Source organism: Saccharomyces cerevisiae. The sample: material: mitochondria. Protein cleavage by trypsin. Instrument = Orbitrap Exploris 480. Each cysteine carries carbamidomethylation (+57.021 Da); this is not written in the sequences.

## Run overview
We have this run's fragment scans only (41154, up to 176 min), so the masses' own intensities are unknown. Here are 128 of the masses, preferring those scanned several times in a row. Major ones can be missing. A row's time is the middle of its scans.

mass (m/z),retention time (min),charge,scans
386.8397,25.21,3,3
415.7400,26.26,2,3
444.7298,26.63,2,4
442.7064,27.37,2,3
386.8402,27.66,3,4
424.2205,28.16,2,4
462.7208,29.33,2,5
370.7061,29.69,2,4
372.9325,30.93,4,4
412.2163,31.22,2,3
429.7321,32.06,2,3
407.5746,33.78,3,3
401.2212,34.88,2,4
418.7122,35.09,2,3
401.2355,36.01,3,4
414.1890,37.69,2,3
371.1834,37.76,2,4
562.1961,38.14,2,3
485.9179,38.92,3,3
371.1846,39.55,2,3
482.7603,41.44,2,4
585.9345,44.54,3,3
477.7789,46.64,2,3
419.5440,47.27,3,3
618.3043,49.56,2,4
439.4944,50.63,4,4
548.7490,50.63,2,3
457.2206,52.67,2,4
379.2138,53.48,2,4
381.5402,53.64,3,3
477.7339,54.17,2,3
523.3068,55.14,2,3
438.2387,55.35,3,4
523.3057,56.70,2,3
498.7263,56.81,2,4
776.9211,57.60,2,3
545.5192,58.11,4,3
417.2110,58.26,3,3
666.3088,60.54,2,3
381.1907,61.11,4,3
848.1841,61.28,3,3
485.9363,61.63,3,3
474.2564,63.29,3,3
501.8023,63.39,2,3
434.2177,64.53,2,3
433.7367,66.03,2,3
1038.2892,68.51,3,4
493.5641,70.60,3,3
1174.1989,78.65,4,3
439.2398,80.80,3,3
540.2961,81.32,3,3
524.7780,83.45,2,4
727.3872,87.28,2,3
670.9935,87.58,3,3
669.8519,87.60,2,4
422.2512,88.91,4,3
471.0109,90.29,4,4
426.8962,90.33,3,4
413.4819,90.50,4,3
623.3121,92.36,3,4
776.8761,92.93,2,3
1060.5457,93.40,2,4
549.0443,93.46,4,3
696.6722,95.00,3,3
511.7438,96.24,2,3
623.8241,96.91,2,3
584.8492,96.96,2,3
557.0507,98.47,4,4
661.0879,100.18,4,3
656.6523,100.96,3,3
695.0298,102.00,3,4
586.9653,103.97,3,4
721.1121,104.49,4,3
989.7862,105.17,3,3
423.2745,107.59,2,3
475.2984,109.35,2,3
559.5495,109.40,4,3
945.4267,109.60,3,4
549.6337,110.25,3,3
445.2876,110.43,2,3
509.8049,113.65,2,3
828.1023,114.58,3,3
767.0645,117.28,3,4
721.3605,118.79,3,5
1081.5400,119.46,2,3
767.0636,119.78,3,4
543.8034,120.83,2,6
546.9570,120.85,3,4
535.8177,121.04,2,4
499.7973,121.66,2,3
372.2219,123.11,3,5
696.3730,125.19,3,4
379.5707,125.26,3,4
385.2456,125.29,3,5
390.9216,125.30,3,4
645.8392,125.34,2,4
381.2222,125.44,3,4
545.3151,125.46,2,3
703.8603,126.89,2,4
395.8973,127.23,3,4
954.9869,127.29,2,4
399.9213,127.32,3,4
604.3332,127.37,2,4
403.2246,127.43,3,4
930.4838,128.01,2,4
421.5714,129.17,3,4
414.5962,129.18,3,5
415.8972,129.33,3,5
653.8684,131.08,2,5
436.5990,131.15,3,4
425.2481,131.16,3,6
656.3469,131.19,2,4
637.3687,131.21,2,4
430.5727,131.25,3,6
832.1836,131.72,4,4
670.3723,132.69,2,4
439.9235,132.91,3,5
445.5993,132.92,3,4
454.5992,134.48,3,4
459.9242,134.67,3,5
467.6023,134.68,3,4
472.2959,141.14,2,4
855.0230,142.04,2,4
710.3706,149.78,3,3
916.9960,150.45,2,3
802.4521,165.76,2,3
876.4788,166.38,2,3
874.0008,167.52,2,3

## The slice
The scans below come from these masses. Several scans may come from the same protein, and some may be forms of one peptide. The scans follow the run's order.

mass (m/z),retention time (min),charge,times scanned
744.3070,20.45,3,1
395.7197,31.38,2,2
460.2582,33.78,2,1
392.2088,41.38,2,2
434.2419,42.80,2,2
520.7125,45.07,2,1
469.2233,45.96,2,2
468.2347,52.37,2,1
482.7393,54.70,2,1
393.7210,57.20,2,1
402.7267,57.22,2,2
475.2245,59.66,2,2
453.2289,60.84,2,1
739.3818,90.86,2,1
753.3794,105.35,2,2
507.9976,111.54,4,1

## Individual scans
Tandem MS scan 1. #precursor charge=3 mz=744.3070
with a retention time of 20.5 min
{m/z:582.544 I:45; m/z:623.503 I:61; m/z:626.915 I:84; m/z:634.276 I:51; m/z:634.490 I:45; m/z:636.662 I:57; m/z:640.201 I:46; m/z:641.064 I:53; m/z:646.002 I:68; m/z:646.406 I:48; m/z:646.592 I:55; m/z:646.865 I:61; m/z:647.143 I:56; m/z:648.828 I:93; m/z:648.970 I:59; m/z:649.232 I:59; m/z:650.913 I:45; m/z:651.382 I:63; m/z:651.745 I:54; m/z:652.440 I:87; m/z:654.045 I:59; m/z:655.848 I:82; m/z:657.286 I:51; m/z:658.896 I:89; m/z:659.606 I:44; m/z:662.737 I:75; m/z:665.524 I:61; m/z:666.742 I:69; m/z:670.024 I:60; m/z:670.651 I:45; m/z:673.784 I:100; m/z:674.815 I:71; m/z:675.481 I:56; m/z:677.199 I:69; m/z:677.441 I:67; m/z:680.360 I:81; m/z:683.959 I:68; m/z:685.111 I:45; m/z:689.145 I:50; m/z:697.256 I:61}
Assignments: no ion series assigned
Candidate sequences: no peptide assigned

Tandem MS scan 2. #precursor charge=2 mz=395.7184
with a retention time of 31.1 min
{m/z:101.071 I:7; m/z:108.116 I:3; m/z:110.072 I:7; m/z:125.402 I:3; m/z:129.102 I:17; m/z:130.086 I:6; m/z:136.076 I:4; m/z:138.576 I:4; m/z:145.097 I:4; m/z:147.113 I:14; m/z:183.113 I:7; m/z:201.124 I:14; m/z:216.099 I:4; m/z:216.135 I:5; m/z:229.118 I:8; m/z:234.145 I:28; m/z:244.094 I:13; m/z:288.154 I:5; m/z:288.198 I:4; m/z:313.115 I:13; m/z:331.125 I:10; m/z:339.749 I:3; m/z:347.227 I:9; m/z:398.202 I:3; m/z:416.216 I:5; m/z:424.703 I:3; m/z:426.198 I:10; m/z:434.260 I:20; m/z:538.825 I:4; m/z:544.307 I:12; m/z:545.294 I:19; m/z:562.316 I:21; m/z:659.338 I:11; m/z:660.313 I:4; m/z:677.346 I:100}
Assignments: 147.113 -> y1; 234.145 -> y2; 347.227 -> y3; 434.260 -> y4; 562.316 -> y5; 677.346 -> y6; 229.118 -> b2; 129.102 -> y1-H2O; 130.086 -> y1-NH3; 216.135 -> y2-H2O; 544.307 -> y5-H2O; 545.294 -> y5-NH3; 659.338 -> y6-H2O; 660.313 -> y6-NH3; 426.198 -> b4-H2O; 201.124 -> a2; 216.099 -> internal-QS; 244.094 -> internal-DQ; 288.154 -> internal-SLS; 313.115 -> internal-DQS-H2O; 331.125 -> internal-DQS; 416.216 -> internal-QSLS; 101.071 -> imm. Q
Candidate sequences:
  IDQSLSK [confident]

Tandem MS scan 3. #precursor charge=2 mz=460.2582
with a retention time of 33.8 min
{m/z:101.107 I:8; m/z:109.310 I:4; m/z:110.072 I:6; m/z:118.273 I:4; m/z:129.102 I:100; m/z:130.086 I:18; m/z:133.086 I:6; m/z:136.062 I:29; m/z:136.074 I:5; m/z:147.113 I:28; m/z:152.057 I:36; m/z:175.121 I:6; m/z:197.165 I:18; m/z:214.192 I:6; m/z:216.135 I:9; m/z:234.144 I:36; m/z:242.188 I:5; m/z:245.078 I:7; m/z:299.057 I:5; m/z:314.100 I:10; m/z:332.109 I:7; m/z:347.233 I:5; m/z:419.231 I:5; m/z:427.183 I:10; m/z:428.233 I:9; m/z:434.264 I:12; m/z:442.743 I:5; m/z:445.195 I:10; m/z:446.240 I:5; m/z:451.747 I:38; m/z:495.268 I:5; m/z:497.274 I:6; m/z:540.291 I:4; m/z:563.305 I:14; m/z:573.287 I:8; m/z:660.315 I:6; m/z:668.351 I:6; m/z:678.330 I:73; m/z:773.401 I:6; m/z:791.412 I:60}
Compared with scan 2, the neutral mass is about 129.08 Da heavier. The peaks in common include scan 2's y1, y2, y3 and y4.
Assignments: 147.113 -> y1; 234.144 -> y2; 347.233 -> y3; 434.264 -> y4; 563.305 -> y5; 678.330 -> y6; 791.412 -> y7; 242.188 -> b2; 573.287 -> b5; 773.401 -> b7; 129.102 -> y1-H2O; 130.086 -> y1-NH3; 216.135 -> y2-H2O; 660.315 -> y6-H2O; 668.351 -> b6-H2O; 101.107 -> a1; 214.192 -> a2; 451.747 -> p-NH3++; 245.078 -> internal-DQ[Deamidated]; 314.100 -> internal-DQ[Deamidated]S-H2O; 332.109 -> internal-DQ[Deamidated]S; 445.195 -> internal-IDQ[Deamidated]S
Candidate sequences:
  KIDQ[Deamidated]SLSK [confident]

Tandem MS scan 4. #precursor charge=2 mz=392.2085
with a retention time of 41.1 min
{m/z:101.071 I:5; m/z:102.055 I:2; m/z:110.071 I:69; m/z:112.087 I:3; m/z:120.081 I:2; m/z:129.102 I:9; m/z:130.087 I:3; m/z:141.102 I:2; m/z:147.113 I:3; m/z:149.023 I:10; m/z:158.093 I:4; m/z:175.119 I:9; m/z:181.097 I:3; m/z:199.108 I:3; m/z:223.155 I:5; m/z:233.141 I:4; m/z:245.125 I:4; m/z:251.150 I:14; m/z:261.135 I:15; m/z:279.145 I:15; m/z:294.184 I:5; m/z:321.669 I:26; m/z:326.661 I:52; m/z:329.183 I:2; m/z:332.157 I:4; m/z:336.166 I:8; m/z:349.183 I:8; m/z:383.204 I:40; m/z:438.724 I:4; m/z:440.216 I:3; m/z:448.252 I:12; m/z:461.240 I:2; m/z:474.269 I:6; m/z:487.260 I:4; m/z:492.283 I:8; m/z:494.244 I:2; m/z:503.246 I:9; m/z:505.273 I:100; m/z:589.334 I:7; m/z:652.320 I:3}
Assignments: 175.119 -> y1; 349.183 -> y3; 448.252 -> y4; 199.108 -> b2; 336.166 -> b3; 158.093 -> y1-NH3; 245.125 -> y2-NH3; 332.157 -> y3-NH3; 181.097 -> b2-H2O; 383.204 -> p-H2O++; 110.071 -> imm. H; 112.087 -> imm. R-NH3
Candidate sequences:
  TPHVSSR [possible]

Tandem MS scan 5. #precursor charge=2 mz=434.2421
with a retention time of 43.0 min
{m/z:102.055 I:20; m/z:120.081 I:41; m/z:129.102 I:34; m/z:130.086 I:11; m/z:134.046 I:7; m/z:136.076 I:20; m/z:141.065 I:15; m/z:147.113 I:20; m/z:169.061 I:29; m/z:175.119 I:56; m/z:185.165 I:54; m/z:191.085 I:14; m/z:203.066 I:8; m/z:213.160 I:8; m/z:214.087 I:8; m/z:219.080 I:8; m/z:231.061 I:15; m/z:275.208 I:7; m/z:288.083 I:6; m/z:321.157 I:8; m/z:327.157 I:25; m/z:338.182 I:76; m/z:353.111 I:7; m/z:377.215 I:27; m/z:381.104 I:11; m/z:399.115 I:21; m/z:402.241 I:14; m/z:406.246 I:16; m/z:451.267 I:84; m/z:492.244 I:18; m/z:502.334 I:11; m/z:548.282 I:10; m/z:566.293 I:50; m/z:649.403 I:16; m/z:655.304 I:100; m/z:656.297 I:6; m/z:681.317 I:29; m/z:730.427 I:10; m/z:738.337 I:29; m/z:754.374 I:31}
Assignments: 147.113 -> y1; 275.208 -> y2; 502.334 -> y5; 649.403 -> y6; 219.080 -> b2; 129.102 -> y1-H2O; 130.086 -> y1-NH3; 191.085 -> a2; 402.241 -> p-CH4SO++; 120.081 -> imm. F
Candidate sequences:
  M[Oxidation]AFGGLKK [likely]

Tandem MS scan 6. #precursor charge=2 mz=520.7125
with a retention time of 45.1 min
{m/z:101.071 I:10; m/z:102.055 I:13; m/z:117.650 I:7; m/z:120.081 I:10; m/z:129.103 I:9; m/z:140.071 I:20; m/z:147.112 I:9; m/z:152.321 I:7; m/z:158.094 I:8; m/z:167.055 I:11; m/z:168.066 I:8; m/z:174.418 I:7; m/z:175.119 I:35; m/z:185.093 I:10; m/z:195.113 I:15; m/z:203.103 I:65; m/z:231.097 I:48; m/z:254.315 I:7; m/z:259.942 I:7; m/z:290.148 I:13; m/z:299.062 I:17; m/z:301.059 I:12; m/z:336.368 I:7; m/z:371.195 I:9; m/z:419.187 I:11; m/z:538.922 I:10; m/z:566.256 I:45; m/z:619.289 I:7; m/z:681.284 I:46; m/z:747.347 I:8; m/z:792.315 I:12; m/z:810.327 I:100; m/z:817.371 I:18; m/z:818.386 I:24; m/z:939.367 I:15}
Assignments: 175.119 -> y1; 290.148 -> y2; 419.187 -> y3; 566.256 -> y4; 681.284 -> y5; 810.327 -> y6; 939.367 -> y7; 231.097 -> b2; 158.094 -> y1-NH3; 792.315 -> y6-H2O; 203.103 -> a2; 102.055 -> imm. E; 120.081 -> imm. F
Candidate sequences:
  TEEDFEDR [confident]

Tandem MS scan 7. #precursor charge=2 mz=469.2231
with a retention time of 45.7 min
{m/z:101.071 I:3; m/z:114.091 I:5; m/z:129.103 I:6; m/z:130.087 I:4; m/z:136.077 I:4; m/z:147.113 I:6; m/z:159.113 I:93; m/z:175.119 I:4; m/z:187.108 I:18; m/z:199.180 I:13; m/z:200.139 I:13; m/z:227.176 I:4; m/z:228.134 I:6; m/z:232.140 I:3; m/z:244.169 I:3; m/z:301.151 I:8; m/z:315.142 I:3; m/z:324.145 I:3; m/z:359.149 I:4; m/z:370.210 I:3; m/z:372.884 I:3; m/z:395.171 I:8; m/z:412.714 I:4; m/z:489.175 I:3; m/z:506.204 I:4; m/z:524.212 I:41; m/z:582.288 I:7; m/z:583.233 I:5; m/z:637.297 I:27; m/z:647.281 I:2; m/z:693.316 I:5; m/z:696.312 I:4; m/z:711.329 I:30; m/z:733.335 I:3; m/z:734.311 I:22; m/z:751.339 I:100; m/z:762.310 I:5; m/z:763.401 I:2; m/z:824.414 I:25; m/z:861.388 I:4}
Assignments: 175.119 -> y1; 232.140 -> y2; 395.171 -> y3; 524.212 -> y4; 637.297 -> y5; 751.339 -> y6; 187.108 -> b2; 301.151 -> b3; 506.204 -> y4-H2O; 733.335 -> y6-H2O; 734.311 -> y6-NH3; 159.113 -> a2; 200.139 -> internal-NI-CO; 228.134 -> internal-NI
Candidate sequences:
  SVNIEM[Dioxidation]GR [probable]

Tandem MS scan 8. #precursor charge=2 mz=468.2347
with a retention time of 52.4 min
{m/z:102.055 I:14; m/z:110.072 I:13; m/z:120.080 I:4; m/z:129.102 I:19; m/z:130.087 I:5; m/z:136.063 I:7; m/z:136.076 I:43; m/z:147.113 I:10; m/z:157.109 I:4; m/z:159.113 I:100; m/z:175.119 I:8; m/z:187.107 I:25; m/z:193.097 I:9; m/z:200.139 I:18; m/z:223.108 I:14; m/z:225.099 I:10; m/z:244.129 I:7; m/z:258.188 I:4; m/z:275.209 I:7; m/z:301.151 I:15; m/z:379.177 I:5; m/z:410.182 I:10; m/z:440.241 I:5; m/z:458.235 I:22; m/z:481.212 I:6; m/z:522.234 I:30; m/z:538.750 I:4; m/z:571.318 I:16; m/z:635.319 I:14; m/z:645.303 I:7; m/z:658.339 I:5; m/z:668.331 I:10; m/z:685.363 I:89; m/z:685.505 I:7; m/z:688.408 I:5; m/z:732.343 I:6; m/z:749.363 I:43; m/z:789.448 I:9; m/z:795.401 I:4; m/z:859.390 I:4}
Against scan 7, the neutral mass is about 1.98 Da lighter. The peaks in common include scan 7's b2, b3 and y1. Shifted by that mass: scan 7's y4 to 522.234, y5 to 635.319, y6 to 749.363.
Assignments: 175.119 -> y1; 379.177 -> y3; 522.234 -> y4; 635.319 -> y5; 749.363 -> y6; 187.107 -> b2; 301.151 -> b3; 157.109 -> y1-H2O; 458.235 -> y4-CH4SO; 571.318 -> y5-CH4SO; 685.363 -> y6-CH4SO; 732.343 -> y6-NH3; 159.113 -> a2
Candidate sequences:
  SVNIE[Methyl]M[Oxidation]GR [probable]

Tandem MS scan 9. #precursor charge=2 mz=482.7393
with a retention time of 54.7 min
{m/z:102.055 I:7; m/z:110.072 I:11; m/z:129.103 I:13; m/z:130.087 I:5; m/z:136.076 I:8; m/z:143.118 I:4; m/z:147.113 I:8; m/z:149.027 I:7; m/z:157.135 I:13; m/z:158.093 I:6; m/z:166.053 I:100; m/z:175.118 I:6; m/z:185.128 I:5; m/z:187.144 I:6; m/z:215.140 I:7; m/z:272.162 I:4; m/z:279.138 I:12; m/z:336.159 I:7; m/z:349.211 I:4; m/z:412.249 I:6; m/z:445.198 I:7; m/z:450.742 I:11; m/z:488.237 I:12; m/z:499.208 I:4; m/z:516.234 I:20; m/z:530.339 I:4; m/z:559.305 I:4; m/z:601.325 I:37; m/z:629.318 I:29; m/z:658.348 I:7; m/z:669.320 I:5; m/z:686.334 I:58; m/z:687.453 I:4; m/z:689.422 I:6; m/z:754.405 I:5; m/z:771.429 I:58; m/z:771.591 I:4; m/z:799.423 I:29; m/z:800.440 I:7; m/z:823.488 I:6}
Assignments: 166.053 -> y1; 279.138 -> y2; 336.159 -> y3; 445.198 -> b3; 516.234 -> b4; 629.318 -> b5; 686.334 -> b6; 799.423 -> b7; 102.055 -> y1-CH4SO; 215.140 -> y2-CH4SO; 272.162 -> y3-CH4SO; 499.208 -> b4-NH3; 669.320 -> b6-NH3; 488.237 -> a4; 601.325 -> a5; 658.348 -> a6; 771.429 -> a7; 450.742 -> p-CH4SO++; 157.135 -> internal-AI-CO; 185.128 -> internal-AI
Candidate sequences:
  RCQAIGLM[Oxidation] [confident]

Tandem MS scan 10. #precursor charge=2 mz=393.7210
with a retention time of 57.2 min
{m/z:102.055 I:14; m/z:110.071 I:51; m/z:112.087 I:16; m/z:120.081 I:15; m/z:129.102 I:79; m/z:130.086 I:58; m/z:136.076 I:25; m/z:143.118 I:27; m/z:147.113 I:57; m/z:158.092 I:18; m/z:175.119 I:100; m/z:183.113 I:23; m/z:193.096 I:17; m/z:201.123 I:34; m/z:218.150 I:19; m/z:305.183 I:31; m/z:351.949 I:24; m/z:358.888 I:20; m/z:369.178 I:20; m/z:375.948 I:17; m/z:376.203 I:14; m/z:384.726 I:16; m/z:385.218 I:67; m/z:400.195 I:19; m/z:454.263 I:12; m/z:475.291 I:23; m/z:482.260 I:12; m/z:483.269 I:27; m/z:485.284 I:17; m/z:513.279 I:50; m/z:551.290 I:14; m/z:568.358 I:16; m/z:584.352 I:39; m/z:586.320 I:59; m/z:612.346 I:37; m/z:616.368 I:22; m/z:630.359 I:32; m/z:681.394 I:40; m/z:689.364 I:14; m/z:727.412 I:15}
Assignments: 147.113 -> y1; 218.150 -> y2; 305.183 -> y3; 475.291 -> y5; 369.178 -> b4; 482.260 -> b5; 129.102 -> y1-H2O; 130.086 -> y1-NH3; 201.123 -> y2-NH3; 193.096 -> b2-H2O; 551.290 -> b6-H2O; 183.113 -> a2
Candidate sequences:
  D[Dehydrated]ITGLSAK [possible]
  DIT[Dehydrated]GLSAK [unlikely]

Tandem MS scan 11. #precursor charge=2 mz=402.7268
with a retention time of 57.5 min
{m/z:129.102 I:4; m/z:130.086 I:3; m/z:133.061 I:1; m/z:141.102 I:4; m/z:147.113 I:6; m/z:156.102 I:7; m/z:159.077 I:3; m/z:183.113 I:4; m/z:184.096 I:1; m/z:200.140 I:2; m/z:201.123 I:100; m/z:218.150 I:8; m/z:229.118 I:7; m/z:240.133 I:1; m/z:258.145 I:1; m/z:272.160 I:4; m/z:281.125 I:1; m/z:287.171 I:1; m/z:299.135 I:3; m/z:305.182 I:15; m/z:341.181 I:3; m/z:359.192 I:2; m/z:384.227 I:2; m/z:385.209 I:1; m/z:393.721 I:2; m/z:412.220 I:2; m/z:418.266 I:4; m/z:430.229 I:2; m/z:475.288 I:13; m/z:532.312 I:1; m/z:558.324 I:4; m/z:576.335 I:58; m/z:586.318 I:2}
Assignments: 147.113 -> y1; 218.150 -> y2; 305.182 -> y3; 418.266 -> y4; 475.288 -> y5; 576.335 -> y6; 229.118 -> b2; 129.102 -> y1-H2O; 130.086 -> y1-NH3; 200.140 -> y2-H2O; 287.171 -> y3-H2O; 558.324 -> y6-H2O; 201.123 -> a2; 393.721 -> p-H2O++; 159.077 -> internal-TG; 240.133 -> internal-GLS-H2O; 258.145 -> internal-GLS; 272.160 -> internal-ITG; 359.192 -> internal-TGLS
Candidate sequences:
  DITGLSAK [confident]

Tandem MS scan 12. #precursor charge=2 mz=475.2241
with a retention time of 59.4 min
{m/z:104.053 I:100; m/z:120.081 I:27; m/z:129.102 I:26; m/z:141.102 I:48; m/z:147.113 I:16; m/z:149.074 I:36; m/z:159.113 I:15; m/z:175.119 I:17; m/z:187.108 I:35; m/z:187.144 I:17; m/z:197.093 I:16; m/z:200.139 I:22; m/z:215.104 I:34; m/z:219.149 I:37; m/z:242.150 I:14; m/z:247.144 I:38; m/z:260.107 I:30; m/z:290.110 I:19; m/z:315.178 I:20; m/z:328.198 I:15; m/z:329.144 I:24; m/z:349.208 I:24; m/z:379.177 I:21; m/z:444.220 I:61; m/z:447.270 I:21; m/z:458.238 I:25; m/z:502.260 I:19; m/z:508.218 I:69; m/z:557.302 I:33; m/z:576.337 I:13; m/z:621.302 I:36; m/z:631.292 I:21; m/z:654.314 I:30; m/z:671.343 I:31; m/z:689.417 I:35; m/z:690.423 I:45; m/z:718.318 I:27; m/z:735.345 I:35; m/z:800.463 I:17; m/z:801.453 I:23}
Assignments: 175.119 -> y1; 379.177 -> y3; 508.218 -> y4; 621.302 -> y5; 735.345 -> y6; 215.104 -> b2; 329.144 -> b3; 315.178 -> y3-CH4SO; 444.220 -> y4-CH4SO; 557.302 -> y5-CH4SO; 671.343 -> y6-CH4SO; 197.093 -> b2-H2O; 654.314 -> b6-CH4SO; 187.108 -> a2; 104.053 -> imm. M
Candidate sequences:
  [Formyl]-SVNIEM[Oxidation]GR [probable]

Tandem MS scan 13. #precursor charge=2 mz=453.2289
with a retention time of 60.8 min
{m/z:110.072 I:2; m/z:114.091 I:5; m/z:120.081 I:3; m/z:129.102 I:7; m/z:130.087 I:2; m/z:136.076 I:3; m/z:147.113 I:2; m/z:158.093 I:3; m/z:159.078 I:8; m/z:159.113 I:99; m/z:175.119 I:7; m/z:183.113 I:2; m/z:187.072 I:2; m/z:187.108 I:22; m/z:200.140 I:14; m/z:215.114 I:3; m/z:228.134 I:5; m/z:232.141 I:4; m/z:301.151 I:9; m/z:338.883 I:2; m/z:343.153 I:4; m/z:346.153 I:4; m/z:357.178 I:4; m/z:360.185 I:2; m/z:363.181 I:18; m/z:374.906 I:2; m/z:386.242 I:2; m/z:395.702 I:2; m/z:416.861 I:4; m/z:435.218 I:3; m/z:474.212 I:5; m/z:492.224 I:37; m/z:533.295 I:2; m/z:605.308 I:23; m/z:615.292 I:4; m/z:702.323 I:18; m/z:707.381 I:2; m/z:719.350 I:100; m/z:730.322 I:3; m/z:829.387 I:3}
Compared with scan 7, this peptide measures about 31.99 Da lighter. The peaks in common include that scan's b2, b3, y1 and y2. Moved by the same mass: that scan's y3 to 363.181, y4 to 492.224, y5 to 605.308, y6 to 719.350.
Assignments: 175.119 -> y1; 232.141 -> y2; 363.181 -> y3; 492.224 -> y4; 605.308 -> y5; 719.350 -> y6; 187.108 -> b2; 301.151 -> b3; 158.093 -> y1-NH3; 215.114 -> y2-NH3; 346.153 -> y3-NH3; 474.212 -> y4-H2O; 702.323 -> y6-NH3; 159.113 -> a2; 200.140 -> internal-NI-CO; 228.134 -> internal-NI; 357.178 -> internal-NIE
Candidate sequences:
  SVNIEMGR [confident]

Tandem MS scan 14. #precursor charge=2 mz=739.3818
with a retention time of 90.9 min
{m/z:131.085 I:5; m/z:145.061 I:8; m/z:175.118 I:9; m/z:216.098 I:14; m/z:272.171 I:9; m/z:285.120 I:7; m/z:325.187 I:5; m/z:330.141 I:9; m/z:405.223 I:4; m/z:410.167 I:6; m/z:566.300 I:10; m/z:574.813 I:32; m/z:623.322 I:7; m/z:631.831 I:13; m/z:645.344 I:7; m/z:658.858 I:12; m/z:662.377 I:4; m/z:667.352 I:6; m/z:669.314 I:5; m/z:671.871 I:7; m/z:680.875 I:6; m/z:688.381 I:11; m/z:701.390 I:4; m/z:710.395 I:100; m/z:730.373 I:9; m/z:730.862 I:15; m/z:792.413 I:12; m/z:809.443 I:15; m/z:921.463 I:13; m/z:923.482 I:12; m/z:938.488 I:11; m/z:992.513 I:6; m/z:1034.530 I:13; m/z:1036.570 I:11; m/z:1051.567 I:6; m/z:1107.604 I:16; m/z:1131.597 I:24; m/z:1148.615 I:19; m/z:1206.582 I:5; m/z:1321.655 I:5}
Assignments: 175.118 -> y1; 272.171 -> y2; 662.377 -> y5; 809.443 -> y6; 405.223 -> y6++; 938.488 -> y7; 1051.567 -> y8; 1148.615 -> y9; 574.813 -> y9++; 631.831 -> y10++; 667.352 -> y11++; 145.061 -> b2; 216.098 -> b3; 330.141 -> b4; 669.314 -> b7; 1206.582 -> b11; 645.344 -> y5-NH3; 792.413 -> y6-NH3; 921.463 -> y7-NH3; 1034.530 -> y8-NH3; 1131.597 -> y9-NH3; 566.300 -> y9-NH3++; 623.322 -> y10-NH3++; 410.167 -> b5-NH3; 730.373 -> p-H2O++; 730.862 -> p-NH3++; 325.187 -> internal-NPL
Candidate sequences:
  SGANPLEFYARPR [confident]

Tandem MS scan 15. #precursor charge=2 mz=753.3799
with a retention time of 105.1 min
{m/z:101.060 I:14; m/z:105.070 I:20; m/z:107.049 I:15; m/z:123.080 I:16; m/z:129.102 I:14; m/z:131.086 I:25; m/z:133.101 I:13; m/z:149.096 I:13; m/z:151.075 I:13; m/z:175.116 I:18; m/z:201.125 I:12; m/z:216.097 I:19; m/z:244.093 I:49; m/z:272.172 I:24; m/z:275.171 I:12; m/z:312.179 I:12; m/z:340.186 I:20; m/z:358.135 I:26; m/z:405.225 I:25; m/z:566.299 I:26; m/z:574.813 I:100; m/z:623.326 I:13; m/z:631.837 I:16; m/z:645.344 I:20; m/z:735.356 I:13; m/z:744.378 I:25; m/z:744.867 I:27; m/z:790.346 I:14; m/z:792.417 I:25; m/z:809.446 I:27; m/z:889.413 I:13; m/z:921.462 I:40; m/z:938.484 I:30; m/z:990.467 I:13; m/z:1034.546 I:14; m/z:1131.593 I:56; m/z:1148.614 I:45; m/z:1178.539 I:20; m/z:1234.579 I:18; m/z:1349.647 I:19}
Against scan 14, the neutral mass is about 28.00 Da heavier. Shared peaks include that scan's y1, y2, y6, y6++, y7, y9, y9++ and y10++. Moved by the same mass: that scan's b3 to 244.093, b4 to 358.135, b11 to 1234.579.
Assignments: 175.116 -> y1; 272.172 -> y2; 809.446 -> y6; 405.225 -> y6++; 938.484 -> y7; 1148.614 -> y9; 574.813 -> y9++; 631.837 -> y10++; 244.093 -> b3; 358.135 -> b4; 1234.579 -> b11; 645.344 -> y5-NH3; 792.417 -> y6-NH3; 921.462 -> y7-NH3; 1034.546 -> y8-NH3; 1131.593 -> y9-NH3; 566.299 -> y9-NH3++; 623.326 -> y10-NH3++; 216.097 -> a3; 744.378 -> p-H2O++; 744.867 -> p-NH3++; 340.186 -> internal-PLE
Candidate sequences:
  [Formyl]-SGANPLEFYARPR [probable]

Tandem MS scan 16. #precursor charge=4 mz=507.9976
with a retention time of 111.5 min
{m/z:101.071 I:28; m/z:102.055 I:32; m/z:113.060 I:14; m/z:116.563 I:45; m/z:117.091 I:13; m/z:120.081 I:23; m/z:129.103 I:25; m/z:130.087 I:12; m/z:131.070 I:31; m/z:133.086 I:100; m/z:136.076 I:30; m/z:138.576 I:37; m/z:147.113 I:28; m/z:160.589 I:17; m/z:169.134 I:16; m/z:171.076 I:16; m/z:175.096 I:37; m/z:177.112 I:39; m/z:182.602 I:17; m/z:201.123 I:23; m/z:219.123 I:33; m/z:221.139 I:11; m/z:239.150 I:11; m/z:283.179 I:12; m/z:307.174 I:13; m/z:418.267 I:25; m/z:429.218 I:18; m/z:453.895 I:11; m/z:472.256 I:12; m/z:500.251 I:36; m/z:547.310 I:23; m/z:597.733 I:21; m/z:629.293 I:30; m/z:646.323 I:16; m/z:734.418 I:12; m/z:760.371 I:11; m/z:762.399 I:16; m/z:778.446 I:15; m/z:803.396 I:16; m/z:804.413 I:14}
Assignments: no ion series assigned
Candidate sequences: unassigned

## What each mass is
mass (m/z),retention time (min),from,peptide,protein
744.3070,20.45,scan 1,unknown,-
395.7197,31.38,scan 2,IDQSLSK,RSM18 (or a close relative)
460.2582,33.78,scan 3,KIDQ[Deamidated]SLSK,RSM18
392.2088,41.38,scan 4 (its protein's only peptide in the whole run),TPHVSSR (only a guess),"IMG1, if the peptide is right (rests on one peptide)"
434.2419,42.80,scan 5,M[Oxidation]AFGGLKK (uncertain),"CYC1, if the peptide is right"
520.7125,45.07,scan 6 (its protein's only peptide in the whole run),TEEDFEDR,CRD1 (rests on one peptide)
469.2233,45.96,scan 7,SVNIEM[Dioxidation]GR,RSM18
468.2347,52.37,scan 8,SVNIE[Methyl]M[Oxidation]GR,RSM18
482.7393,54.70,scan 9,RCQAIGLM[Oxidation],RSM18
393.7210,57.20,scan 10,D[Dehydrated]ITGLSAK (site uncertain),RSM18
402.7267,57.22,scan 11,DITGLSAK,RSM18
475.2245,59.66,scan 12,[Formyl]-SVNIEM[Oxidation]GR,RSM18
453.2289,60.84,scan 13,SVNIEMGR,RSM18
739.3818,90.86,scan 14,SGANPLEFYARPR,RSM18
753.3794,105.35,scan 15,[Formyl]-SGANPLEFYARPR,RSM18
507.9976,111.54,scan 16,unknown,-

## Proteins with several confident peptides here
- Scans 2, 3, 7, 8, 9, 10, 11, 12, 13, 14 and 15: 6 peptides of Small ribosomal subunit protein bS18m (RSM18, P40033). These scans cover residues 27-34, 40-47, 85-97, 113-120 and 131-138 of its 138 residues. 1 of the peptides could also come from a close relative.